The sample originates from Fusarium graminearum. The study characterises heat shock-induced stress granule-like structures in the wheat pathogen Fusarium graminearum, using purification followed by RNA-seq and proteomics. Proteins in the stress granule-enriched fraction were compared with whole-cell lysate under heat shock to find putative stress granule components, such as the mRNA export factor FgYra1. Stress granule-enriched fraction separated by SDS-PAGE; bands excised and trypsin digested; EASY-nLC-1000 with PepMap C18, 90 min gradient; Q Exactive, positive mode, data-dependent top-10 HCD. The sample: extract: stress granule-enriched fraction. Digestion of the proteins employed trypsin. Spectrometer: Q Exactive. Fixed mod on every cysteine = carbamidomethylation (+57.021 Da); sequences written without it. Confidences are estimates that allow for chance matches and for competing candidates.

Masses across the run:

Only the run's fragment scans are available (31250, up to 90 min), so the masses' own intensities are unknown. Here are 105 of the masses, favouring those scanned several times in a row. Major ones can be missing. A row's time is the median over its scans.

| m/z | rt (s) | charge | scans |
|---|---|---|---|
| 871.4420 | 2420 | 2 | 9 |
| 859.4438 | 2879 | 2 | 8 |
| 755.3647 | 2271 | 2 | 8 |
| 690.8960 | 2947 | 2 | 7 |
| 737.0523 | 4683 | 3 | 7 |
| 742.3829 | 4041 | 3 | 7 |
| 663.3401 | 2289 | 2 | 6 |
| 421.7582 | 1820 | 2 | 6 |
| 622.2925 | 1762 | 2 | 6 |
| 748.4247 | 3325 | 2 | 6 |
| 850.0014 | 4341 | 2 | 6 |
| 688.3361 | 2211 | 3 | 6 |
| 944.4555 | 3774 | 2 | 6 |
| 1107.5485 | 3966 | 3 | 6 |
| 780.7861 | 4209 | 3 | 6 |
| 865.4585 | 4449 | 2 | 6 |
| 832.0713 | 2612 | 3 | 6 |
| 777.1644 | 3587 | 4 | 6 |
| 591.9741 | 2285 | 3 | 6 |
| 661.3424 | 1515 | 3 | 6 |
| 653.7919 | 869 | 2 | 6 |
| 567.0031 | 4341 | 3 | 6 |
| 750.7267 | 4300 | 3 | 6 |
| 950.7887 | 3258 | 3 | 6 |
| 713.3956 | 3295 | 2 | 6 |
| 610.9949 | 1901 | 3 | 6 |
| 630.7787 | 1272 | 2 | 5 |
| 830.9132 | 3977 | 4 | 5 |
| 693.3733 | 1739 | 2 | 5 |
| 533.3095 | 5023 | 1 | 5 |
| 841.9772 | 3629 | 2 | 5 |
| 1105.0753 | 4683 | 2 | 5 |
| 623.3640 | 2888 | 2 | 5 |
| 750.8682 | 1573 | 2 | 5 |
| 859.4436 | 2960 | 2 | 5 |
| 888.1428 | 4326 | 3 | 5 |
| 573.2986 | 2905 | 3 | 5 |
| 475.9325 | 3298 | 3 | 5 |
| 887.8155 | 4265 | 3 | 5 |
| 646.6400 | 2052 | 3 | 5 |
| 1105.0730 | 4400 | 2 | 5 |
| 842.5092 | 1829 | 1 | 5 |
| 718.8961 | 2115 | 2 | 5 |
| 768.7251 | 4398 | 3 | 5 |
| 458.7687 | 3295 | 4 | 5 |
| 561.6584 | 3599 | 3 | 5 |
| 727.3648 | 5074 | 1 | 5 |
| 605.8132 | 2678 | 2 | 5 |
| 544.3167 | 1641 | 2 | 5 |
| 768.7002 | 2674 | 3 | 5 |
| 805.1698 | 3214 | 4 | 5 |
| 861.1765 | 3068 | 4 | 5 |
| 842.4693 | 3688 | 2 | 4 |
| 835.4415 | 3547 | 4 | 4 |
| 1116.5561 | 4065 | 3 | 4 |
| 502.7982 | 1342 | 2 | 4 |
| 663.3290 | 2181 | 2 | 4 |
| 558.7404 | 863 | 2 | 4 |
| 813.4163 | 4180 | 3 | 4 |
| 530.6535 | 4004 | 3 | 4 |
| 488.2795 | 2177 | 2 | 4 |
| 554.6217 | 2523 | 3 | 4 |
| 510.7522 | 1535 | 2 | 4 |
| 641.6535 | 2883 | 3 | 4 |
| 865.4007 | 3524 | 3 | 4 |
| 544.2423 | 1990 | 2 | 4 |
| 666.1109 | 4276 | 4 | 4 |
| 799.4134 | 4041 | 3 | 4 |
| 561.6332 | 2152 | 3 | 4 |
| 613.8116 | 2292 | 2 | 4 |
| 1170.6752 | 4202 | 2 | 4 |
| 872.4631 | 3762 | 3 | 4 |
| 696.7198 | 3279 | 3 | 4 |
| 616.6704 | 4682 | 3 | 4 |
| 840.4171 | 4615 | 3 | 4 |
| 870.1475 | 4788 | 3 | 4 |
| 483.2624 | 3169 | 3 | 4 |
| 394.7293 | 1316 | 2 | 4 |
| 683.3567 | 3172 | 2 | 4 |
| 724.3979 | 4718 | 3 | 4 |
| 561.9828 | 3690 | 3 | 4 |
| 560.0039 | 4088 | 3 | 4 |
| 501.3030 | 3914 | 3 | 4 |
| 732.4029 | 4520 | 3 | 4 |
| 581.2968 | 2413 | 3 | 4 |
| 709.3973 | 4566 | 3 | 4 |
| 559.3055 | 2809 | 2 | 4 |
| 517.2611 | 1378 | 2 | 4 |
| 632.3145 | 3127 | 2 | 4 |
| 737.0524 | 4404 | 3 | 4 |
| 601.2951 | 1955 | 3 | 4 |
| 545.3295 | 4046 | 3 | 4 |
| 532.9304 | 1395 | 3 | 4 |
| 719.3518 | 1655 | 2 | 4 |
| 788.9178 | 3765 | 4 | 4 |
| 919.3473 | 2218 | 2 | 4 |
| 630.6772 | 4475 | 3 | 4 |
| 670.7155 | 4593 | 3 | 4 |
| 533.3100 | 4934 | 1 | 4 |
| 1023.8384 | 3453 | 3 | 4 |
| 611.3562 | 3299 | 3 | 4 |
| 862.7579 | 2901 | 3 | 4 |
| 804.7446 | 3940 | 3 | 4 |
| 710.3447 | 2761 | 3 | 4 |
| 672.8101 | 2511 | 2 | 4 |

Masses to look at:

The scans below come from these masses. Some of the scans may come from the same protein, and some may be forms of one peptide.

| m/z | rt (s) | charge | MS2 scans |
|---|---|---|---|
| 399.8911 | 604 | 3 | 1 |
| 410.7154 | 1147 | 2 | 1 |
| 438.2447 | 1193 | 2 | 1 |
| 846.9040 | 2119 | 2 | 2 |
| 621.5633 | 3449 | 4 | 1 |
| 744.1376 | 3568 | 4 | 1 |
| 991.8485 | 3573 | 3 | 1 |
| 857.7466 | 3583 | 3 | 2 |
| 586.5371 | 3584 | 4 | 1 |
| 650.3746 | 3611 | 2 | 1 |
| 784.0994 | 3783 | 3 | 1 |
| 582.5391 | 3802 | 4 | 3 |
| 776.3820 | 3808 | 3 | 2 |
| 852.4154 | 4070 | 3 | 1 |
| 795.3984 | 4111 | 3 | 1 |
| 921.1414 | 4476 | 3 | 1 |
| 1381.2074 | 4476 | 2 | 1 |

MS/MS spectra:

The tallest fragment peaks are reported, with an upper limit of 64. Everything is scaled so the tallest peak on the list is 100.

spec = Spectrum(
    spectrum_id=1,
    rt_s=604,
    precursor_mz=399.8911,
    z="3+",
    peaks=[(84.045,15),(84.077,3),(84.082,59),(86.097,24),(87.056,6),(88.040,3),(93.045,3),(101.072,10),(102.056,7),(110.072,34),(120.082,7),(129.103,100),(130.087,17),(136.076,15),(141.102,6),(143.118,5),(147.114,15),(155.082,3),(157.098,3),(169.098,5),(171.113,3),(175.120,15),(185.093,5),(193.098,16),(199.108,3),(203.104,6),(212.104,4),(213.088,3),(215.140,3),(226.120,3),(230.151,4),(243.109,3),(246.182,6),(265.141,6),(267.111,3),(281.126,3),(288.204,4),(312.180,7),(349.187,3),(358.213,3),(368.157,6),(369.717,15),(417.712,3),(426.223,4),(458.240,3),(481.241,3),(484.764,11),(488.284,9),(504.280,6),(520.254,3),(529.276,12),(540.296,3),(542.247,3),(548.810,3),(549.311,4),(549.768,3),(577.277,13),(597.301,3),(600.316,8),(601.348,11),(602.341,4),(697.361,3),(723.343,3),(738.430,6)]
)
Fragment annotation:
* 147.11 = y1
* 246.18 = y2
* 488.28 = y4
* 738.43 = y6
* 369.72 = y6²⁺
* 484.76 = y8²⁺
* 548.81 = y9²⁺
* 230.15 = b2
* 597.30 = b5
* 129.10 = y1-H2O
* 130.09 = y1-NH3
* 540.30 = y9-NH3²⁺
* 157.10 = b3-H2O²⁺
* 368.16 = int TEH
* 481.24 = int TEHL
* 84.05 = immonium E-H2O
* 84.08 = immonium K-NH3
* 86.10 = immonium L/I
* 87.06 = immonium N
* 101.07 = immonium Q
* 102.06 = immonium E
* 110.07 = immonium H
Leading candidate: TKTEHLNQVK (near certain)
Protein: Tyrosine specific protein phosphatases domain-containing protein (FUG_LOCUS343177, A0A2H3HJL8, Gibberella zeae)

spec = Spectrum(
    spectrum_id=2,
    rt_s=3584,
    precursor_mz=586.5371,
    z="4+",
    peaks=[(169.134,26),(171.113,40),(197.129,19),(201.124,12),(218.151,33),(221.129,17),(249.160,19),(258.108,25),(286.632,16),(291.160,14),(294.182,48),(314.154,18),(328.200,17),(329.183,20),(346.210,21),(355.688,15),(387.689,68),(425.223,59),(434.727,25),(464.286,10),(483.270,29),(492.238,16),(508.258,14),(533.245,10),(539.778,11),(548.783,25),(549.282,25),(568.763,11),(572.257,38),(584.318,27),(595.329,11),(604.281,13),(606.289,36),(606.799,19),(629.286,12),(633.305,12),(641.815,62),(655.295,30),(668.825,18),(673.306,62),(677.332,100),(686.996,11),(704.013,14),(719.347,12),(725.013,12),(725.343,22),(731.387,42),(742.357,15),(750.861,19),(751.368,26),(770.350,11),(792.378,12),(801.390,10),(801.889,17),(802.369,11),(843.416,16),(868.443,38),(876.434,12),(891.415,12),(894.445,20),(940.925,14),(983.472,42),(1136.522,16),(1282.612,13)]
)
Fragment annotation:
* 218.15 = y2
* 346.21 = y3
* 483.27 = y4
* 584.32 = y5
* 731.39 = y6
* 868.44 = y7
* 434.73 = y7²⁺
* 983.47 = y8
* 492.24 = y8²⁺
* 548.78 = y9²⁺
* 606.29 = y10²⁺
* 1282.61 = y11
* 641.82 = y11²⁺
* 677.33 = y12²⁺
* 750.86 = y13²⁺
* 801.39 = y14²⁺
* 725.01 = y19³⁺
* 171.11 = b2
* 464.29 = b5
* 595.33 = b6
* 742.36 = b7
* 843.42 = b8
* 201.12 = y2-NH3
* 328.20 = y3-H2O
* 329.18 = y3-NH3
* 539.78 = y9-H2O²⁺
* 633.31 = y11-NH3²⁺
* 668.83 = y12-NH3²⁺
* 792.38 = y14-H2O²⁺
* 169.13 = int PV-CO
* 197.13 = int PV
* 258.11 = int AAD
* 294.18 = int PPV
* 425.22 = int PPVM
* 572.26 = int PPVMM(ox)
* 673.31 = int PPVMM(ox)T
* 549.28 = y9²⁺ isotope
* 725.34 = y19³⁺ isotope
* 751.37 = y13²⁺ isotope
* 801.89 = y14²⁺ isotope
Leading candidate: VAPPVMM(ox)TFAADIDHFTHQAK (very likely); VAPPVM(ox)MTFAADIDHFTHQAK (long shot)
Protein: Translocase of outer membrane 40 kDa subunit (FUG_LOCUS421448, A0A2H3HET7, Gibberella zeae)

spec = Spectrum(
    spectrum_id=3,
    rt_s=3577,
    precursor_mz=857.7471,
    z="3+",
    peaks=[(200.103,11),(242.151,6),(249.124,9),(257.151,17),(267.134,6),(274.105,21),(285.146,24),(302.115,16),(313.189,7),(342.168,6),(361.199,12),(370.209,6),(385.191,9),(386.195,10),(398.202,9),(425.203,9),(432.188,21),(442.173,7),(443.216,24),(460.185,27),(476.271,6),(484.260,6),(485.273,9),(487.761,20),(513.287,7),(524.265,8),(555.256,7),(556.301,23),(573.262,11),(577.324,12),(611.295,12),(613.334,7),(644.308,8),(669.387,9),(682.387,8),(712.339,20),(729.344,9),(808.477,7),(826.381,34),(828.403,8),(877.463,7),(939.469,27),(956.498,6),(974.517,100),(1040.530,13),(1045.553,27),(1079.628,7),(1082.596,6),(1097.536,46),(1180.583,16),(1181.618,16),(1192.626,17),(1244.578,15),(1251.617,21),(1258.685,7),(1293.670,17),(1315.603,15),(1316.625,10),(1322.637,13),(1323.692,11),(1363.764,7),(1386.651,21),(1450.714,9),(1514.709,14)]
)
Fragment annotation:
* 361.20 = y2
* 524.27 = y3
* 611.30 = y4
* 712.34 = y5
* 826.38 = y6
* 939.47 = y7
* 1040.53 = y8
* 1097.54 = y9
* 1244.58 = y10
* 1315.60 = y11
* 1386.65 = y12
* 1514.71 = y13
* 274.11 = b3
* 460.19 = b4
* 573.26 = b5
* 644.31 = b6
* 1180.58 = y10-CH4SO
* 1251.62 = y11-CH4SO
* 1450.71 = y13-CH4SO
* 442.17 = b4-H2O
* 555.26 = b5-H2O
* 432.19 = a4
* 313.19 = int AQL
* 370.21 = int QLQ
Leading candidate: SADWIATAQLQAAM(ox)GTLNTSYWR (near certain)
Protein: Translocase of outer membrane 40 kDa subunit (FUG_LOCUS421448, A0A2H3HET7, Gibberella zeae)

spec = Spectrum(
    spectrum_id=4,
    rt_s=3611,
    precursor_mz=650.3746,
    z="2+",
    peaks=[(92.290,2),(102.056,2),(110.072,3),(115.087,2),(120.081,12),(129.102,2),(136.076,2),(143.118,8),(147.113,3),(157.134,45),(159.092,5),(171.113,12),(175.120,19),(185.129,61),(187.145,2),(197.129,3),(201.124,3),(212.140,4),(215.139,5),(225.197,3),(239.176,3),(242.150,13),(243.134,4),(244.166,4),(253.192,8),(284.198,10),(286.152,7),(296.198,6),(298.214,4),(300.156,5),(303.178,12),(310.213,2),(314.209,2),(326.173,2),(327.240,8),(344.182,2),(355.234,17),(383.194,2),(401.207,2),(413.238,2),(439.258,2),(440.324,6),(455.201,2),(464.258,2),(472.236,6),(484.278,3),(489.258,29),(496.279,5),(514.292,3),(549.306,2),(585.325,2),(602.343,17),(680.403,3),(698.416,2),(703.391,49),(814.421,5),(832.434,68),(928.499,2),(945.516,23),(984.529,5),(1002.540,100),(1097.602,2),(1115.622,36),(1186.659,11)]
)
Fragment annotation:
* 175.12 = y1
* 303.18 = y2
* 489.26 = y3
* 602.34 = y4
* 703.39 = y5
* 832.43 = y6
* 945.52 = y7
* 1002.54 = y8
* 1115.62 = y9
* 1186.66 = y10
* 185.13 = b2
* 298.21 = b3
* 355.23 = b4
* 698.42 = b7
* 286.15 = y2-NH3
* 472.24 = y3-NH3
* 814.42 = y6-H2O
* 928.50 = y7-NH3
* 464.26 = y7-H2O²⁺
* 984.53 = y8-H2O
* 549.31 = y9-H2O²⁺
* 680.40 = b7-H2O
* 157.13 = a2
* 327.24 = a4
* 143.12 = int LG-CO
* 171.11 = int LG
* 187.15 = int TL-CO
* 197.13 = int TL-H2O
* 215.14 = int TL
* 242.15 = int ALG
* 243.13 = int LE
* 284.20 = int LGL
* 300.16 = int GLE
* 326.17 = int LET-H2O
* 344.18 = int LET
* 401.21 = int GLET
* 413.24 = int LGLE
* 102.06 = immonium E
* 159.09 = immonium W
Leading candidate: LALGLETLWQR (near certain)
Protein: Translocase of outer membrane 40 kDa subunit (FUG_LOCUS421448, A0A2H3HET7, Gibberella zeae)

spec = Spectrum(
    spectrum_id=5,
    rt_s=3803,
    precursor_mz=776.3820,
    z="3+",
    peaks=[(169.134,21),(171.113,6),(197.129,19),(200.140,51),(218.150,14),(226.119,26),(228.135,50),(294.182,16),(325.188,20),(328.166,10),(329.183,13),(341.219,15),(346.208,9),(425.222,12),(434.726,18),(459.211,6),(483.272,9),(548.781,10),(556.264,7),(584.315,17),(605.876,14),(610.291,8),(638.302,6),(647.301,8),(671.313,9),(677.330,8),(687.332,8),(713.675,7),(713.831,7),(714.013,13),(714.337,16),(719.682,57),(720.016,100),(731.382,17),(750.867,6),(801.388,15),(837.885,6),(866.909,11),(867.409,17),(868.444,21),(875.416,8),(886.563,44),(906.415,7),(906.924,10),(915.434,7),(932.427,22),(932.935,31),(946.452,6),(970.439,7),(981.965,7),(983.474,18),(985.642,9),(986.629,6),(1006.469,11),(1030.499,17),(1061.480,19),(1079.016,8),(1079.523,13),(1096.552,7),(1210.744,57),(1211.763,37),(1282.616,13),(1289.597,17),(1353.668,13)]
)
Relative to scan 2, the neutral mass is about 16.00 Da lighter. Recurring here: scan 2's y7, y7²⁺, y8, y9²⁺, y11, y12²⁺, y13²⁺ and y14²⁺. Shifted by that mass, divided by the ion's charge: scan 2's y19³⁺ to 719.68.
Fragment annotation:
* 218.15 = y2
* 346.21 = y3
* 483.27 = y4
* 584.32 = y5
* 731.38 = y6
* 868.44 = y7
* 434.73 = y7²⁺
* 983.47 = y8
* 1096.55 = y9
* 548.78 = y9²⁺
* 1282.62 = y11
* 1353.67 = y12
* 677.33 = y12²⁺
* 750.87 = y13²⁺
* 801.39 = y14²⁺
* 866.91 = y15²⁺
* 932.43 = y16²⁺
* 981.97 = y17²⁺
* 1030.50 = y18²⁺
* 687.33 = y18³⁺
* 1079.02 = y19²⁺
* 719.68 = y19³⁺
* 171.11 = b2
* 200.14 = y2-H2O
* 329.18 = y3-NH3
* 1079.52 = y9-NH3
* 294.18 = int PPV
* 425.22 = int PPVM
* 459.21 = int PVMM
* 556.26 = int PPVMM
* 720.02 = y19³⁺ isotope
* 867.41 = y15²⁺ isotope
* 932.94 = y16²⁺ isotope
Leading candidate: VAPPVMMTFAADIDHFTHQAK (near certain)
Protein: Translocase of outer membrane 40 kDa subunit (FUG_LOCUS421448, A0A2H3HET7, Gibberella zeae)

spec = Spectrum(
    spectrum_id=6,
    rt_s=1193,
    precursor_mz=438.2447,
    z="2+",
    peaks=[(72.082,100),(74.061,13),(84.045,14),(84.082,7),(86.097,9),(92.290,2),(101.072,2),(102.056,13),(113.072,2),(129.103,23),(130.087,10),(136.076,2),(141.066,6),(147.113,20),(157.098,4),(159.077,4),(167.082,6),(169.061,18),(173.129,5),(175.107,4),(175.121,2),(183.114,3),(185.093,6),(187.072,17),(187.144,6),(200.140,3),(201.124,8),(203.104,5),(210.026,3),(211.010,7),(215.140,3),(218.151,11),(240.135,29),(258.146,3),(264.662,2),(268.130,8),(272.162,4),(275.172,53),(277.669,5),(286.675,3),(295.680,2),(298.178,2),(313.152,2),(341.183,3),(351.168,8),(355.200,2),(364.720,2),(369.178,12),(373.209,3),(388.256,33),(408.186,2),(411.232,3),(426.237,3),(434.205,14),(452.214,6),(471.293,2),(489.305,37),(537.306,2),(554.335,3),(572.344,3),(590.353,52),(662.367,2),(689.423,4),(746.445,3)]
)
Fragment annotation:
* 147.11 = y1
* 218.15 = y2
* 275.17 = y3
* 388.26 = y4
* 489.31 = y5
* 590.35 = y6
* 295.68 = y6²⁺
* 689.42 = y7
* 746.45 = y8
* 187.07 = b2
* 129.10 = y1-H2O
* 130.09 = y1-NH3
* 200.14 = y2-H2O
* 201.12 = y2-NH3
* 471.29 = y5-H2O
* 572.34 = y6-H2O
* 286.68 = y6-H2O²⁺
* 364.72 = y8-H2O²⁺
* 169.06 = b2-H2O
* 268.13 = b3-H2O
* 369.18 = b4-H2O
* 102.06 = a1
* 159.08 = a2
* 258.15 = a3
* 157.10 = int GV
* 175.11 = int TT-CO
* 185.09 = int TT-H2O
* 187.14 = int TI-CO
* 203.10 = int TT
* 215.14 = int TI
* 272.16 = int TIG
* 373.21 = int TTIG
* 72.08 = immonium V
* 74.06 = immonium T
* 84.05 = immonium E-H2O
* 84.08 = immonium K-NH3
* 86.10 = immonium L/I
Leading candidate: EGVTTIGAK (near certain)
Protein: Translocase of outer membrane 40 kDa subunit (FUG_LOCUS421448, A0A2H3HET7, Gibberella zeae)

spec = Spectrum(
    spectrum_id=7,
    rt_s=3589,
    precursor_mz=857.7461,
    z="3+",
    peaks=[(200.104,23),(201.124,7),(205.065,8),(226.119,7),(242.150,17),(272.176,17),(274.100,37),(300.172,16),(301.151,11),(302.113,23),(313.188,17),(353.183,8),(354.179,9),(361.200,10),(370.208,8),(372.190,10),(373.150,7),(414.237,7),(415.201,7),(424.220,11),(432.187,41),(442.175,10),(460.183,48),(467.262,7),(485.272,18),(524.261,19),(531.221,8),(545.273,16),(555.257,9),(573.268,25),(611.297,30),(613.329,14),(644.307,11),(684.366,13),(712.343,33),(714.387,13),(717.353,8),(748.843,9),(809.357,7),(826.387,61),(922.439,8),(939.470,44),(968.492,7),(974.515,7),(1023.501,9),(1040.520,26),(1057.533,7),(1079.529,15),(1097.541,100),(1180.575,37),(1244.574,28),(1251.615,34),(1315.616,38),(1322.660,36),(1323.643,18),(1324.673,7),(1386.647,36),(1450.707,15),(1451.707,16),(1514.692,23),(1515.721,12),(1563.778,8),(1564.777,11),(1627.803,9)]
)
The same precursor as scan 3 and at about the same time. Recurring here: that scan's y6, y7, y8, y9, y10, y11, y12 and y13.
Fragment annotation:
* 361.20 = y2
* 524.26 = y3
* 611.30 = y4
* 712.34 = y5
* 826.39 = y6
* 939.47 = y7
* 1040.52 = y8
* 1097.54 = y9
* 1244.57 = y10
* 1315.62 = y11
* 1386.65 = y12
* 1514.69 = y13
* 1627.80 = y14
* 274.10 = b3
* 460.18 = b4
* 573.27 = b5
* 644.31 = b6
* 1057.53 = b10
* 809.36 = y6-NH3
* 922.44 = y7-NH3
* 1023.50 = y8-NH3
* 1079.53 = y9-H2O
* 1180.58 = y10-CH4SO
* 1251.62 = y11-CH4SO
* 1322.66 = y12-CH4SO
* 1450.71 = y13-CH4SO
* 748.84 = y13-H2O²⁺
* 442.18 = b4-H2O
* 555.26 = b5-H2O
* 432.19 = a4
* 545.27 = a5
* 200.10 = int AQ
* 205.07 = int M(ox)G
* 242.15 = int QL
* 272.18 = int WI-CO
* 300.17 = int WI
* 301.15 = int TAQ
* 302.11 = int DW
* 313.19 = int AQL
* 370.21 = int QLQ
* 372.19 = int ATAQ
* 373.15 = int ADW
* 414.24 = int TAQL
* 415.20 = int DWI
* 1451.71 = y13-CH4SO isotope
Leading candidate: SADWIATAQLQAAM(ox)GTLNTSYWR (near certain)
Protein: Translocase of outer membrane 40 kDa subunit (FUG_LOCUS421448, A0A2H3HET7, Gibberella zeae)

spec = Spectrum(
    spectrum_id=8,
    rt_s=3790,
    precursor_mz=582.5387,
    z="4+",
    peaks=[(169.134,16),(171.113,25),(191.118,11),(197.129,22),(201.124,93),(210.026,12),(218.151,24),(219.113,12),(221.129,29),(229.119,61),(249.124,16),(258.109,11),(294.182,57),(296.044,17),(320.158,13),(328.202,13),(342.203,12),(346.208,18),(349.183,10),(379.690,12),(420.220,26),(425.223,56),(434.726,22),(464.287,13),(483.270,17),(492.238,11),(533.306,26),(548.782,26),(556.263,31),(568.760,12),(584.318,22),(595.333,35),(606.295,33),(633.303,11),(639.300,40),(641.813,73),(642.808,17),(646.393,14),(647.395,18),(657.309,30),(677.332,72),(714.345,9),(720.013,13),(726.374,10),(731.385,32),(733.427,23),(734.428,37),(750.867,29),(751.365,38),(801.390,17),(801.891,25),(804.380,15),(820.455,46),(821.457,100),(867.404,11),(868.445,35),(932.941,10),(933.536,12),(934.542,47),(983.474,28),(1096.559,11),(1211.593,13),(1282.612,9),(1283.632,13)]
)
Same neutral mass as scan 5, at another charge and at about the same time. The peaks in common include scan 5's y7²⁺, y8, y9, y9²⁺, y11, y12²⁺, y13²⁺ and y14²⁺.
Fragment annotation:
* 218.15 = y2
* 346.21 = y3
* 483.27 = y4
* 584.32 = y5
* 731.39 = y6
* 868.45 = y7
* 434.73 = y7²⁺
* 983.47 = y8
* 492.24 = y8²⁺
* 1096.56 = y9
* 548.78 = y9²⁺
* 1211.59 = y10
* 606.30 = y10²⁺
* 1282.61 = y11
* 641.81 = y11²⁺
* 677.33 = y12²⁺
* 750.87 = y13²⁺
* 801.39 = y14²⁺
* 171.11 = b2
* 464.29 = b5
* 595.33 = b6
* 726.37 = b7
* 201.12 = y2-NH3
* 633.30 = y11-NH3²⁺
* 169.13 = int PV-CO
* 191.12 = int FA-CO
* 197.13 = int PV
* 219.11 = int FA
* 221.13 = int TF-CO
* 229.12 = int DI
* 249.12 = int TF
* 258.11 = int AAD
* 294.18 = int PPV
* 425.22 = int PPVM
* 556.26 = int PPVMM
* 657.31 = int PPVMMT
* 751.37 = y13²⁺ isotope
* 801.89 = y14²⁺ isotope
Leading candidate: VAPPVMMTFAADIDHFTHQAK (near certain)
Protein: Translocase of outer membrane 40 kDa subunit (FUG_LOCUS421448, A0A2H3HET7, Gibberella zeae)

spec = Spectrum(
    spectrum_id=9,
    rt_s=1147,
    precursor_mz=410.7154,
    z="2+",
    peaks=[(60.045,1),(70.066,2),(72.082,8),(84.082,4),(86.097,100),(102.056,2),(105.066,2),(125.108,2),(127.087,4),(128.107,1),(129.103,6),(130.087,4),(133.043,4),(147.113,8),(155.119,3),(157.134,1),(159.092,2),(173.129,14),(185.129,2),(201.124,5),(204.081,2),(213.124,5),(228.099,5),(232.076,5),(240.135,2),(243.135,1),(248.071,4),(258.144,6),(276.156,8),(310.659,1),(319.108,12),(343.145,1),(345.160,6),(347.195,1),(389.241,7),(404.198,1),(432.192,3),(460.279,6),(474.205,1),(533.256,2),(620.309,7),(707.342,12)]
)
Fragment annotation:
* 147.11 = y1
* 276.16 = y2
* 389.24 = y3
* 460.28 = y4
* 620.31 = y5
* 310.66 = y5²⁺
* 707.34 = y6
* 201.12 = b2
* 432.19 = b4
* 129.10 = y1-H2O
* 130.09 = y1-NH3
* 258.14 = y2-H2O
* 343.15 = b3-H2O
* 173.13 = a2
* 404.20 = a4
* 157.13 = int AL-CO
* 185.13 = int AL
* 204.08 = int CA-CO
* 232.08 = int CA
* 243.14 = int LE
* 248.07 = int SC
* 319.11 = int SCA
* 345.16 = int CAL
* 474.21 = int CALE
* 60.05 = immonium S
* 84.08 = immonium K-NH3
* 86.10 = immonium L/I
* 102.06 = immonium E
* 133.04 = immonium C(cam)
Leading candidate: LSCALEK (near certain)
Protein: Translocase of outer membrane 40 kDa subunit (FUG_LOCUS421448, A0A2H3HET7, Gibberella zeae)

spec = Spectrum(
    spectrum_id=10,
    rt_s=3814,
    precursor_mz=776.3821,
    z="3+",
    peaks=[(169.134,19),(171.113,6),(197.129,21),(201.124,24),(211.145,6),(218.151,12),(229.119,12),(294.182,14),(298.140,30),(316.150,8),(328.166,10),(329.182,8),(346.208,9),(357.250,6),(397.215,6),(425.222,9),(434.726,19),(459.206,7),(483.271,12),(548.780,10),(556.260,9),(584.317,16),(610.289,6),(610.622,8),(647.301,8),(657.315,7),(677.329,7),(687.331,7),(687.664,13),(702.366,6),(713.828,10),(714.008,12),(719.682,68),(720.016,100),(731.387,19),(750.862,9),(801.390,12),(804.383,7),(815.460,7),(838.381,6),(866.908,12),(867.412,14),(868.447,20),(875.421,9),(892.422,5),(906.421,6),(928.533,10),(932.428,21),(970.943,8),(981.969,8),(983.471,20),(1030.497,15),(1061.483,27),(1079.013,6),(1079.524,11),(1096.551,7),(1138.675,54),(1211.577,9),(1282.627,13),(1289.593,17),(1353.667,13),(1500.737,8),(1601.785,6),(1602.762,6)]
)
Same precursor as scan 5 and at about the same time. Shared peaks include that scan's y14²⁺, y15²⁺, y16²⁺, y17²⁺, y18²⁺, y18³⁺, y19²⁺ and y19³⁺.
Fragment annotation:
* 218.15 = y2
* 346.21 = y3
* 483.27 = y4
* 584.32 = y5
* 731.39 = y6
* 868.45 = y7
* 434.73 = y7²⁺
* 983.47 = y8
* 1096.55 = y9
* 548.78 = y9²⁺
* 1211.58 = y10
* 1282.63 = y11
* 1353.67 = y12
* 677.33 = y12²⁺
* 1500.74 = y13
* 750.86 = y13²⁺
* 1601.79 = y14
* 801.39 = y14²⁺
* 866.91 = y15²⁺
* 932.43 = y16²⁺
* 981.97 = y17²⁺
* 1030.50 = y18²⁺
* 687.33 = y18³⁺
* 1079.01 = y19²⁺
* 719.68 = y19³⁺
* 171.11 = b2
* 201.12 = y2-NH3
* 329.18 = y3-NH3
* 1079.52 = y9-NH3
* 294.18 = int PPV
* 425.22 = int PPVM
* 556.26 = int PPVMM
* 657.32 = int PPVMMT
* 687.66 = y18³⁺ isotope
* 720.02 = y19³⁺ isotope
* 867.41 = y15²⁺ isotope
Leading candidate: VAPPVMMTFAADIDHFTHQAK (near certain)
Protein: Translocase of outer membrane 40 kDa subunit (FUG_LOCUS421448, A0A2H3HET7, Gibberella zeae)

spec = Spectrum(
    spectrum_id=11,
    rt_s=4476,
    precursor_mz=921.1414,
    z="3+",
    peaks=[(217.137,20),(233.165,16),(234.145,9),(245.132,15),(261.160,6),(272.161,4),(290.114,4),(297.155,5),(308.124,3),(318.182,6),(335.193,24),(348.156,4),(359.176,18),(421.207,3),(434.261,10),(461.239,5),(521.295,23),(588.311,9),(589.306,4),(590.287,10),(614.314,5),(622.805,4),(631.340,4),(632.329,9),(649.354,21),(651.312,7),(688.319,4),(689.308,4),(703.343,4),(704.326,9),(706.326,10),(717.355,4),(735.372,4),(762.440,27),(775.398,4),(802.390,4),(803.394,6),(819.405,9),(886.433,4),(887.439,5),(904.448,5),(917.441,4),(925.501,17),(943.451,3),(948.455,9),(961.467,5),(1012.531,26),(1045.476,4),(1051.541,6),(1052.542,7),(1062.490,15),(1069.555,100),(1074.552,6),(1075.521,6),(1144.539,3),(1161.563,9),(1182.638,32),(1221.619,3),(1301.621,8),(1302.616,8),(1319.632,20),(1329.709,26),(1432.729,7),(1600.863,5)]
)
Fragment annotation:
* 234.15 = y2
* 335.19 = y3
* 434.26 = y4
* 521.30 = y5
* 649.35 = y6
* 762.44 = y7
* 925.50 = y8
* 1012.53 = y9
* 1069.56 = y10
* 1182.64 = y11
* 1329.71 = y12
* 1600.86 = y15
* 245.13 = b2
* 359.18 = b3
* 706.33 = b6
* 819.41 = b7
* 948.46 = b8
* 1062.49 = b10
* 1161.56 = b11
* 1319.63 = b13
* 1432.73 = b14
* 631.34 = y6-H2O
* 632.33 = y6-NH3
* 1051.54 = y10-H2O
* 688.32 = b6-H2O
* 802.39 = b7-NH3
* 1045.48 = b10-NH3
* 1144.54 = b11-NH3
* 1301.62 = b13-H2O
* 1302.62 = b13-NH3
* 217.14 = a2
* 233.17 = int IF-CO
* 261.16 = int IF
* 272.16 = int TGI
* 290.11 = int GSY-H2O
* 308.12 = int GSY
* 318.18 = int GIF
* 348.16 = int PSY
* 421.21 = int IGSY
* 461.24 = int PSYL
* 590.29 = int PSYLE
* 1052.54 = y10-H2O isotope
Leading candidate: MLNPSYLEGGVTGIFIGSYLQSVTSK (near certain)
Protein: Translocase of outer membrane 40 kDa subunit (FUG_LOCUS421448, A0A2H3HET7, Gibberella zeae)

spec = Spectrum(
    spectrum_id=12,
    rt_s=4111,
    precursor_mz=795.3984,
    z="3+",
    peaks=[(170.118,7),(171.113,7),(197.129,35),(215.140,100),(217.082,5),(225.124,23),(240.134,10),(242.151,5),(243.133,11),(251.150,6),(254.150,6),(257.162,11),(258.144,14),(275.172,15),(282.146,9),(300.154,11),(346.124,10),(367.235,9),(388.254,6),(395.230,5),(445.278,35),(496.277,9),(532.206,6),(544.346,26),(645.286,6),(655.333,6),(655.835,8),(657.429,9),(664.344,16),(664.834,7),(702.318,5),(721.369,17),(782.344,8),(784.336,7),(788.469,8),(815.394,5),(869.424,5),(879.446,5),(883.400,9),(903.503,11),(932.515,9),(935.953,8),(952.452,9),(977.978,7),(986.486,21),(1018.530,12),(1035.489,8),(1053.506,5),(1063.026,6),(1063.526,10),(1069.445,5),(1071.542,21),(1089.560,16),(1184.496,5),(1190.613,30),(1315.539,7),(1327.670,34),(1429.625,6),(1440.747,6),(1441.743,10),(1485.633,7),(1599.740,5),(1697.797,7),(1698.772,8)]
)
Fragment annotation:
* 275.17 = y2
* 388.25 = y3
* 445.28 = y4
* 544.35 = y5
* 657.43 = y6
* 788.47 = y7
* 903.50 = y8
* 1018.53 = y9
* 1089.56 = y10
* 1190.61 = y11
* 1327.67 = y12
* 664.34 = y12²⁺
* 1440.75 = y13
* 935.95 = y16²⁺
* 986.49 = y17²⁺
* 1071.54 = y19²⁺
* 243.13 = b2
* 300.15 = b3
* 257.16 = y2-H2O
* 258.14 = y2-NH3
* 655.33 = y12-H2O²⁺
* 655.84 = y12-NH3²⁺
* 869.42 = y15-H2O²⁺
* 977.98 = y17-NH3²⁺
* 1063.03 = y19-NH3²⁺
* 225.12 = b2-H2O
* 282.15 = b3-H2O
* 395.23 = b4-H2O
* 496.28 = b5-H2O
* 215.14 = a2
* 171.11 = int IG
* 217.08 = int TD
* 242.15 = int LQ
* 251.15 = int LH
* 346.12 = int TDE
* 532.21 = int TDEW
* 1063.53 = y19-NH3²⁺ isotope
* 1441.74 = y13 isotope
Leading candidate: EIGLTDEWLHTADDMIVGLQK (near certain)
Protein: Tyrosine specific protein phosphatases domain-containing protein (FUG_LOCUS343177, A0A2H3HJL8, Gibberella zeae)

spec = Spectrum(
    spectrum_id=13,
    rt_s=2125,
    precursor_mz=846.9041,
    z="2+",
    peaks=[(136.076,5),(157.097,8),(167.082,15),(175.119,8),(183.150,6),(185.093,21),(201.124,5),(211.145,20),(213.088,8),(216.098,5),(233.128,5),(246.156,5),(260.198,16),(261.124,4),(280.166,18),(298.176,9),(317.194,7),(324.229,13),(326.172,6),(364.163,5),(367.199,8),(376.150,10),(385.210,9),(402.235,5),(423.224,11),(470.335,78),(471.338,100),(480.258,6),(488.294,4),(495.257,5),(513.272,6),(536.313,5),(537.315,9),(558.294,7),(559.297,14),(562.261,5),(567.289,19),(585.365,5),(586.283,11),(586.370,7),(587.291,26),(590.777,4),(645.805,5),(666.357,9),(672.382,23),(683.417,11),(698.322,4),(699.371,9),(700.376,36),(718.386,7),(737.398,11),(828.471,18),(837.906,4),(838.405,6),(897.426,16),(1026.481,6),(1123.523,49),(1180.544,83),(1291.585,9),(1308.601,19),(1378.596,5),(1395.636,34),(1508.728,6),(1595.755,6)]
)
Fragment annotation:
* 175.12 = y1
* 246.16 = y2
* 317.19 = y3
* 480.26 = y4
* 567.29 = y5
* 666.36 = y6
* 737.40 = y7
* 897.43 = y8
* 1026.48 = y9
* 1123.52 = y10
* 562.26 = y10²⁺
* 1180.54 = y11
* 590.78 = y11²⁺
* 1308.60 = y12
* 1395.64 = y13
* 698.32 = y13²⁺
* 1508.73 = y14
* 1595.76 = y15
* 185.09 = b2
* 298.18 = b3
* 385.21 = b4
* 513.27 = b5
* 1291.59 = y12-NH3
* 645.81 = y12-H2O²⁺
* 1378.60 = y13-NH3
* 167.08 = b2-H2O
* 280.17 = b3-H2O
* 367.20 = b4-H2O
* 495.26 = b5-H2O
* 157.10 = a2
* 837.91 = prec-H2O²⁺
* 201.12 = int SL
* 216.10 = int SQ
* 136.08 = immonium Y
* 838.41 = prec-H2O²⁺ isotope
Leading candidate: PSLSQGPECAVSYAAR (near certain)
Protein: Translocase of outer membrane 40 kDa subunit (FUG_LOCUS421448, A0A2H3HET7, Gibberella zeae)

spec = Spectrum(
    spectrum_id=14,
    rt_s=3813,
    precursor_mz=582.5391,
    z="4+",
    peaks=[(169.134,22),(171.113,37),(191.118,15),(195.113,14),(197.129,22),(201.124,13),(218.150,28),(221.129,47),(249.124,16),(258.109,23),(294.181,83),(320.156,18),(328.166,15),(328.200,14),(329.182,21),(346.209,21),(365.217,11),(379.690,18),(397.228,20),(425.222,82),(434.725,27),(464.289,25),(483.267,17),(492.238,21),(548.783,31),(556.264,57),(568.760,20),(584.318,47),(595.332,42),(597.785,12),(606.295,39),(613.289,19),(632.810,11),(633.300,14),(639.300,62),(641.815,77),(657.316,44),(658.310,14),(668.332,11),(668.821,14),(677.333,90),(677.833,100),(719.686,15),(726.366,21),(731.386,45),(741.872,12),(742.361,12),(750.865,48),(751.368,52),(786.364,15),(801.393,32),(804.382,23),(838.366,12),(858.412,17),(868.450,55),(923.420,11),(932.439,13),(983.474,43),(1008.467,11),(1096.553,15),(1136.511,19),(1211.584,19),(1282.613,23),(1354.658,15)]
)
The same precursor as scan 8 and at about the same time. Shared peaks include scan 8's y9²⁺, y10, y10²⁺, y11, y11²⁺, y12²⁺, y13²⁺ and y14²⁺.
Fragment annotation:
* 218.15 = y2
* 346.21 = y3
* 483.27 = y4
* 584.32 = y5
* 731.39 = y6
* 868.45 = y7
* 434.73 = y7²⁺
* 983.47 = y8
* 492.24 = y8²⁺
* 1096.55 = y9
* 548.78 = y9²⁺
* 1211.58 = y10
* 606.30 = y10²⁺
* 1282.61 = y11
* 641.82 = y11²⁺
* 677.33 = y12²⁺
* 750.87 = y13²⁺
* 801.39 = y14²⁺
* 932.44 = y16²⁺
* 719.69 = y19³⁺
* 171.11 = b2
* 365.22 = b4
* 464.29 = b5
* 595.33 = b6
* 726.37 = b7
* 201.12 = y2-NH3
* 328.20 = y3-H2O
* 329.18 = y3-NH3
* 597.79 = y10-NH3²⁺
* 632.81 = y11-H2O²⁺
* 633.30 = y11-NH3²⁺
* 668.33 = y12-H2O²⁺
* 668.82 = y12-NH3²⁺
* 741.87 = y13-H2O²⁺
* 742.36 = y13-NH3²⁺
* 858.41 = y15-NH3²⁺
* 923.42 = y16-H2O²⁺
* 169.13 = int PV-CO
* 195.11 = int PP
* 197.13 = int PV
* 221.13 = int TF-CO
* 249.12 = int TF
* 258.11 = int AAD
* 294.18 = int PPV
* 425.22 = int PPVM
* 556.26 = int PPVMM
* 657.32 = int PPVMMT
* 677.83 = y12²⁺ isotope
* 751.37 = y13²⁺ isotope
Leading candidate: VAPPVMMTFAADIDHFTHQAK (near certain)
Protein: Translocase of outer membrane 40 kDa subunit (FUG_LOCUS421448, A0A2H3HET7, Gibberella zeae)

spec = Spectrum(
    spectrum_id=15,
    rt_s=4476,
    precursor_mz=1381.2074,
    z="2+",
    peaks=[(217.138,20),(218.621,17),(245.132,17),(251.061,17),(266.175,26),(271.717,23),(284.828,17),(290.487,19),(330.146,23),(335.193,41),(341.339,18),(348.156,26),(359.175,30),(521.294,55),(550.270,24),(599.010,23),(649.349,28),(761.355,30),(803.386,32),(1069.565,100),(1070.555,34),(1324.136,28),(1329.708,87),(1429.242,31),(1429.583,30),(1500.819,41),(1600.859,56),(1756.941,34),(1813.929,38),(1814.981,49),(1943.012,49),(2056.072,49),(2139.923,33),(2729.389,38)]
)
Same neutral mass as scan 11, in a different charge state and at about the same time. Shared peaks include that scan's b2, b3, y3, y5, y6, y10, y12 and y15.
Fragment annotation:
* 335.19 = y3
* 521.29 = y5
* 649.35 = y6
* 1069.57 = y10
* 1329.71 = y12
* 1600.86 = y15
* 1756.94 = y17
* 1943.01 = y19
* 2056.07 = y20
* 245.13 = b2
* 359.18 = b3
* 217.14 = a2
* 330.15 = int PSY-H2O
* 348.16 = int PSY
Leading candidate: MLNPSYLEGGVTGIFIGSYLQSVTSK (very likely)
Protein: Translocase of outer membrane 40 kDa subunit (FUG_LOCUS421448, A0A2H3HET7, Gibberella zeae)

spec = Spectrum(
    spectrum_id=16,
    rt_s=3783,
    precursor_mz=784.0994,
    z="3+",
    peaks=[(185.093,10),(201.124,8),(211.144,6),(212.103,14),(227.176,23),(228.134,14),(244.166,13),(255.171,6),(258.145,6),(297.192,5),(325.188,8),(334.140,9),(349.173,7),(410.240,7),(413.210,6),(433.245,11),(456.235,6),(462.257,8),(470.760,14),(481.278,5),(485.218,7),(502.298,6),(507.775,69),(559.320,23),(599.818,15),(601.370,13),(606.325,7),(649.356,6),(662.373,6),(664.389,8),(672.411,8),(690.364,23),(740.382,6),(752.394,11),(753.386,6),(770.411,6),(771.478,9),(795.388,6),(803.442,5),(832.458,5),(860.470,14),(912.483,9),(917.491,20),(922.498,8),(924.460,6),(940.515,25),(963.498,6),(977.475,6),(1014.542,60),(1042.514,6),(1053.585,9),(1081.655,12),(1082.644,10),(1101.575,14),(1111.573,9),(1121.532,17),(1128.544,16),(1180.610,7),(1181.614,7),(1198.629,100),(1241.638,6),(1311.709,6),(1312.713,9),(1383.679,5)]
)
Fragment annotation:
* 502.30 = y5
* 559.32 = y6
* 690.36 = y7
* 803.44 = y8
* 860.47 = y9
* 917.49 = y10
* 1014.54 = y11
* 507.78 = y11²⁺
* 1101.58 = y12
* 1198.63 = y13
* 599.82 = y13²⁺
* 649.36 = y14²⁺
* 228.13 = b2
* 770.41 = b8
* 940.52 = b10
* 1053.59 = b11
* 258.15 = y2-NH3
* 1180.61 = y13-H2O
* 1181.61 = y13-NH3
* 752.39 = b8-H2O
* 753.39 = b8-NH3
* 922.50 = b10-H2O
* 185.09 = int PS
* 201.12 = int LS
* 212.10 = int PGG
* 325.19 = int PGGL
Leading candidate: VQAGVDLSLGLVPSPGGLMGGGLQK (near certain)
Protein: Translocase of outer membrane 40 kDa subunit (FUG_LOCUS421448, A0A2H3HET7, Gibberella zeae)

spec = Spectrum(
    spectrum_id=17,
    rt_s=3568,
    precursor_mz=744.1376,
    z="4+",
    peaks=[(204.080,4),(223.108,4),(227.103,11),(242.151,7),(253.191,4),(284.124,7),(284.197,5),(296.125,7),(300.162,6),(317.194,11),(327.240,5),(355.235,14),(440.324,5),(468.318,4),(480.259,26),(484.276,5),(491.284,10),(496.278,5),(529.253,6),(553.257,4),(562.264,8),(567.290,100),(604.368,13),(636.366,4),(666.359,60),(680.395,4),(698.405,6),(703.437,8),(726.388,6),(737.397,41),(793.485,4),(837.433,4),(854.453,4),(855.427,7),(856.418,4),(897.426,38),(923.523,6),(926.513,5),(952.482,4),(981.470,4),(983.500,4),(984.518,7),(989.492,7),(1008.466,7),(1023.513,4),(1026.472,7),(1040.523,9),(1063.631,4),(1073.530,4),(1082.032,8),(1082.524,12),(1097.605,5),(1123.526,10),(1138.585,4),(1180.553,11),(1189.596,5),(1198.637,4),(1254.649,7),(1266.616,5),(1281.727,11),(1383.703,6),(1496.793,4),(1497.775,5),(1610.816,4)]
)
Relative to scan 13, the neutral mass is about 1280.73 Da heavier. Recurring here: that scan's y5, y6, y7, y8, y9, y10, y10²⁺ and y11.
Fragment annotation:
* 317.19 = y3
* 480.26 = y4
* 567.29 = y5
* 666.36 = y6
* 737.40 = y7
* 897.43 = y8
* 1026.47 = y9
* 1123.53 = y10
* 562.26 = y10²⁺
* 1180.55 = y11
* 1082.03 = y19²⁺
* 355.24 = b4
* 468.32 = b5
* 698.41 = b7
* 1281.73 = b11
* 1008.47 = y9-H2O
* 553.26 = y10-H2O²⁺
* 680.40 = b7-H2O
* 793.49 = b8-H2O
* 327.24 = a4
* 440.32 = a5
* 227.10 = int PE
* 242.15 = int ALG
* 284.12 = int GPE
* 284.20 = int LGL
* 1082.52 = y19²⁺ isotope
Leading candidate: LALGLETLWQRPSLSQGPECAVSYAAR (near certain)
Protein: Translocase of outer membrane 40 kDa subunit (FUG_LOCUS421448, A0A2H3HET7, Gibberella zeae)

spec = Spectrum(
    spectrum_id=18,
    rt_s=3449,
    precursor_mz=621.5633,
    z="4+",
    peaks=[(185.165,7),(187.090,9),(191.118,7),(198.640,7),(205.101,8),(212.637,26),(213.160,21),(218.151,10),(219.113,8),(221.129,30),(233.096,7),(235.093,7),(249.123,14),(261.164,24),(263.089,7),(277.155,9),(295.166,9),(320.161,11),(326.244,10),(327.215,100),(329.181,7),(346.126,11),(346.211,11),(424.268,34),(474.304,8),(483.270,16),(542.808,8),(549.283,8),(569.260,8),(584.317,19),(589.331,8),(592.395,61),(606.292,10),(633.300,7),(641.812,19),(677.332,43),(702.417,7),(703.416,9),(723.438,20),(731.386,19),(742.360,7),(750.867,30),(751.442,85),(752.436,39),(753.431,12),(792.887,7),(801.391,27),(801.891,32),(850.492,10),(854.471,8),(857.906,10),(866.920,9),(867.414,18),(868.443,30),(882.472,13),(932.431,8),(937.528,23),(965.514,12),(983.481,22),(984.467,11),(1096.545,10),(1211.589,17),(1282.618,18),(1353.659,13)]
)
Compared with scan 14, the neutral mass is about 156.10 Da heavier. The peaks in common include that scan's y10, y10²⁺, y11, y11²⁺, y12²⁺, y13²⁺, y14²⁺ and y16²⁺. Moved by the same mass: that scan's b2 to 327.22 (b3 here), b7 to 882.47 (b8 here).
Fragment annotation:
* 218.15 = y2
* 346.21 = y3
* 483.27 = y4
* 584.32 = y5
* 731.39 = y6
* 868.44 = y7
* 983.48 = y8
* 1096.55 = y9
* 1211.59 = y10
* 606.29 = y10²⁺
* 1282.62 = y11
* 641.81 = y11²⁺
* 1353.66 = y12
* 677.33 = y12²⁺
* 750.87 = y13²⁺
* 801.39 = y14²⁺
* 866.92 = y15²⁺
* 932.43 = y16²⁺
* 327.22 = b3
* 424.27 = b4
* 212.64 = b4²⁺
* 261.16 = b5²⁺
* 882.47 = b8
* 329.18 = y3-NH3
* 633.30 = y11-NH3²⁺
* 742.36 = y13-NH3²⁺
* 857.91 = y15-H2O²⁺
* 965.51 = b9-H2O
* 854.47 = a8
* 191.12 = int FA-CO
* 205.10 = int MT-CO
* 219.11 = int FA
* 221.13 = int TF-CO
* 233.10 = int MT
* 235.09 = int MM-CO
* 249.12 = int TF
* 263.09 = int MM
* 320.16 = int TFA
* 801.89 = y14²⁺ isotope
* 867.41 = y15²⁺ isotope
Leading candidate: RVAPPVMMTFAADIDHFTHQAK (near certain)
Protein: Translocase of outer membrane 40 kDa subunit (FUG_LOCUS421448, A0A2H3HET7, Gibberella zeae)

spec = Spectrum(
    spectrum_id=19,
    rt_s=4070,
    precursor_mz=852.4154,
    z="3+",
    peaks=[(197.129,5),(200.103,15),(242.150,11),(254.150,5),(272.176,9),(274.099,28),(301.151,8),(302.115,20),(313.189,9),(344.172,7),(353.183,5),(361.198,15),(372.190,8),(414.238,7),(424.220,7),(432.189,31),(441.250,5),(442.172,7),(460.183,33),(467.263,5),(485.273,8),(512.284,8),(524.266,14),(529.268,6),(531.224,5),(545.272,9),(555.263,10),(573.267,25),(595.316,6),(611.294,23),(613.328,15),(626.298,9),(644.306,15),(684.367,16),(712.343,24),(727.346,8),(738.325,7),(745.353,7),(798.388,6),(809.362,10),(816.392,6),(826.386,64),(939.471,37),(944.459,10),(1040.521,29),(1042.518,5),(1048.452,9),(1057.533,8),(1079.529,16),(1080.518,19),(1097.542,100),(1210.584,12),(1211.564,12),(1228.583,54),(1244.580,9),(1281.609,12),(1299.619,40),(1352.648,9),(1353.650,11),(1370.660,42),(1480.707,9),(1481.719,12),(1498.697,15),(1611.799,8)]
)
Compared with scan 7, the neutral mass is about 15.99 Da lighter. Recurring here: scan 7's y2, y3, y4, y5, y6, y7, y8 and y9. Shifted by that mass: scan 7's y10 to 1228.58, y11 to 1299.62, y12 to 1370.66, y14 to 1611.80.
Fragment annotation:
* 361.20 = y2
* 524.27 = y3
* 611.29 = y4
* 712.34 = y5
* 826.39 = y6
* 939.47 = y7
* 1040.52 = y8
* 1097.54 = y9
* 1228.58 = y10
* 1299.62 = y11
* 1370.66 = y12
* 1611.80 = y14
* 460.18 = b4
* 573.27 = b5
* 644.31 = b6
* 745.35 = b7
* 816.39 = b8
* 944.46 = b9
* 1057.53 = b10
* 344.17 = y2-NH3
* 809.36 = y6-NH3
* 1079.53 = y9-H2O
* 1080.52 = y9-NH3
* 1211.56 = y10-NH3
* 1281.61 = y11-H2O
* 1352.65 = y12-H2O
* 1480.71 = y13-H2O
* 442.17 = b4-H2O
* 555.26 = b5-H2O
* 626.30 = b6-H2O
* 727.35 = b7-H2O
* 798.39 = b8-H2O
* 432.19 = a4
* 545.27 = a5
* 200.10 = int AQ
* 242.15 = int QL
* 301.15 = int TAQ
* 302.12 = int DW
* 313.19 = int AQL
* 372.19 = int ATAQ
* 414.24 = int TAQL
* 441.25 = int AQLQ
* 1353.65 = y12-H2O isotope
* 1481.72 = y13-H2O isotope
Leading candidate: SADWIATAQLQAAMGTLNTSYWR (near certain)
Protein: Translocase of outer membrane 40 kDa subunit (FUG_LOCUS421448, A0A2H3HET7, Gibberella zeae)

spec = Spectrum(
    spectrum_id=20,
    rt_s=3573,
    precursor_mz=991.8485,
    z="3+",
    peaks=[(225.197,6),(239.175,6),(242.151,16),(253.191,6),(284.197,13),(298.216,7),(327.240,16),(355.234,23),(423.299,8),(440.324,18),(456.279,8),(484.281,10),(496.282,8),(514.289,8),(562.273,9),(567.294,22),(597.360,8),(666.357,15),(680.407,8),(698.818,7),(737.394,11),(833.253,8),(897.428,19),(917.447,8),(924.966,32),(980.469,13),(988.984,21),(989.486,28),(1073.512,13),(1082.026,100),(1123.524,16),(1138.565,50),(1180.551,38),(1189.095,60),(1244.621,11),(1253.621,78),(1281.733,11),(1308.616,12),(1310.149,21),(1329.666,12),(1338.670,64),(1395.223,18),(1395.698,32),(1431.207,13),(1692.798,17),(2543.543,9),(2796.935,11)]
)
Same neutral mass as scan 17, in a different charge state and at about the same time. The peaks in common include that scan's y5, y6, y7, y8, y10, y10²⁺, y11 and y19²⁺.
Fragment annotation:
* 567.29 = y5
* 666.36 = y6
* 737.39 = y7
* 897.43 = y8
* 1123.52 = y10
* 562.27 = y10²⁺
* 1180.55 = y11
* 1308.62 = y12
* 1692.80 = y16
* 924.97 = y17²⁺
* 988.98 = y18²⁺
* 1082.03 = y19²⁺
* 1138.57 = y20²⁺
* 1189.10 = y21²⁺
* 1253.62 = y22²⁺
* 1310.15 = y23²⁺
* 1338.67 = y24²⁺
* 1395.22 = y25²⁺
* 298.22 = b3
* 355.23 = b4
* 597.36 = b6
* 1281.73 = b11
* 980.47 = y18-NH3²⁺
* 1073.51 = y19-NH3²⁺
* 1244.62 = y22-H2O²⁺
* 1329.67 = y24-H2O²⁺
* 680.41 = b7-H2O
* 327.24 = a4
* 242.15 = int ALG
* 284.20 = int LGL
* 989.49 = y18²⁺ isotope
Leading candidate: LALGLETLWQRPSLSQGPECAVSYAAR (near certain)
Protein: Translocase of outer membrane 40 kDa subunit (FUG_LOCUS421448, A0A2H3HET7, Gibberella zeae)

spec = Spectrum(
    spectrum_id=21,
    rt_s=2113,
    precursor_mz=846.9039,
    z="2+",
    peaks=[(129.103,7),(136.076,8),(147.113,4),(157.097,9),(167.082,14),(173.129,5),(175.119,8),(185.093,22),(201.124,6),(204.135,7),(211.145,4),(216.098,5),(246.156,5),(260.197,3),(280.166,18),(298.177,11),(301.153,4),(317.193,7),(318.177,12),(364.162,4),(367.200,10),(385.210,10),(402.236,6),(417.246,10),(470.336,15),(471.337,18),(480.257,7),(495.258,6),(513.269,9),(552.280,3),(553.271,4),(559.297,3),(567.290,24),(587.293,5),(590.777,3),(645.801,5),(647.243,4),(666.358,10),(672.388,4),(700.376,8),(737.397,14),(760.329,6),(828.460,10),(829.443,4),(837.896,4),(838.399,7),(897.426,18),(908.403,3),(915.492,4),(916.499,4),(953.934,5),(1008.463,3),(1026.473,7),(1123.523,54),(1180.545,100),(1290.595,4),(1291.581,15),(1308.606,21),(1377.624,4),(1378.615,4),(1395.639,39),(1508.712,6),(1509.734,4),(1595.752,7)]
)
Same precursor as scan 13 and at about the same time. The peaks in common include scan 13's y9, y10, y11, y11²⁺, y12, y13, y14 and y15.
Fragment annotation:
* 175.12 = y1
* 246.16 = y2
* 317.19 = y3
* 480.26 = y4
* 567.29 = y5
* 666.36 = y6
* 737.40 = y7
* 897.43 = y8
* 1026.47 = y9
* 1123.52 = y10
* 1180.55 = y11
* 590.78 = y11²⁺
* 1308.61 = y12
* 1395.64 = y13
* 1508.71 = y14
* 1595.75 = y15
* 185.09 = b2
* 298.18 = b3
* 385.21 = b4
* 513.27 = b5
* 1008.46 = y9-H2O
* 1290.60 = y12-H2O
* 1291.58 = y12-NH3
* 645.80 = y12-H2O²⁺
* 1377.62 = y13-H2O
* 1378.62 = y13-NH3
* 167.08 = b2-H2O
* 280.17 = b3-H2O
* 367.20 = b4-H2O
* 495.26 = b5-H2O
* 552.28 = b6-H2O
* 157.10 = a2
* 837.90 = prec-H2O²⁺
* 838.40 = prec-NH3²⁺
* 173.13 = int SL-CO
* 201.12 = int SL
* 216.10 = int SQ
* 136.08 = immonium Y
Leading candidate: PSLSQGPECAVSYAAR (near certain)
Protein: Translocase of outer membrane 40 kDa subunit (FUG_LOCUS421448, A0A2H3HET7, Gibberella zeae)

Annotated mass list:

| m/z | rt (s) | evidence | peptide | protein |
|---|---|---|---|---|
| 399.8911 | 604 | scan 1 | TKTEHLNQVK | Tyrosine specific protein phosphatases domain-containing protein (A0A2H3HJL8) |
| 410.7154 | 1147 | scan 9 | LSCALEK | Translocase of outer membrane 40 kDa subunit (A0A2H3HET7) |
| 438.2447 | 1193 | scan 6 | EGVTTIGAK | Translocase of outer membrane 40 kDa subunit (A0A2H3HET7) |
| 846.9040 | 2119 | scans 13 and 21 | PSLSQGPECAVSYAAR | Translocase of outer membrane 40 kDa subunit (A0A2H3HET7) |
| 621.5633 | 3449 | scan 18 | RVAPPVMMTFAADIDHFTHQAK | Translocase of outer membrane 40 kDa subunit (A0A2H3HET7) |
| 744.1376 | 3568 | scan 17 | LALGLETLWQRPSLSQGPECAVSYAAR | Translocase of outer membrane 40 kDa subunit (A0A2H3HET7) |
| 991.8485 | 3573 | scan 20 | LALGLETLWQRPSLSQGPECAVSYAAR | Translocase of outer membrane 40 kDa subunit (A0A2H3HET7) |
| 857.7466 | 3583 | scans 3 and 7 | SADWIATAQLQAAM(ox)GTLNTSYWR | Translocase of outer membrane 40 kDa subunit (A0A2H3HET7) |
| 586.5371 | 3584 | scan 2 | VAPPVMM(ox)TFAADIDHFTHQAK (site uncertain) | Translocase of outer membrane 40 kDa subunit (A0A2H3HET7) |
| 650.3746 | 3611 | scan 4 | LALGLETLWQR | Translocase of outer membrane 40 kDa subunit (A0A2H3HET7) |
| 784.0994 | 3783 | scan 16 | VQAGVDLSLGLVPSPGGLMGGGLQK | Translocase of outer membrane 40 kDa subunit (A0A2H3HET7) |
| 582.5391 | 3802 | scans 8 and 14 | VAPPVMMTFAADIDHFTHQAK | Translocase of outer membrane 40 kDa subunit (A0A2H3HET7) |
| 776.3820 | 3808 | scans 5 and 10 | VAPPVMMTFAADIDHFTHQAK | Translocase of outer membrane 40 kDa subunit (A0A2H3HET7) |
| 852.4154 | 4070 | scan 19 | SADWIATAQLQAAMGTLNTSYWR | Translocase of outer membrane 40 kDa subunit (A0A2H3HET7) |
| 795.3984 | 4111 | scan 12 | EIGLTDEWLHTADDMIVGLQK | Tyrosine specific protein phosphatases domain-containing protein (A0A2H3HJL8) |
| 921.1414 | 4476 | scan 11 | MLNPSYLEGGVTGIFIGSYLQSVTSK | Translocase of outer membrane 40 kDa subunit (A0A2H3HET7) |
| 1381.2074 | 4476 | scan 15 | MLNPSYLEGGVTGIFIGSYLQSVTSK | Translocase of outer membrane 40 kDa subunit (A0A2H3HET7) |

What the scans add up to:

- Scans 1 and 12: 2 peptides of Tyrosine specific protein phosphatases domain-containing protein (FUG_LOCUS343177, A0A2H3HJL8, Gibberella zeae). These scans cover residues 65-74 and 238-258 of its 290 residues.
- Scans 2, 3, 4, 5, 6, 7, 8, 9, 10, 11, 13, 14, 15, 16, 17, 18, 19, 20 and 21: 10 peptides of Translocase of outer membrane 40 kDa subunit (FUG_LOCUS421448, A0A2H3HET7, Gibberella zeae). These scans cover residues 163-215, 218-240, 246-279 and 297-325 of its 356 residues.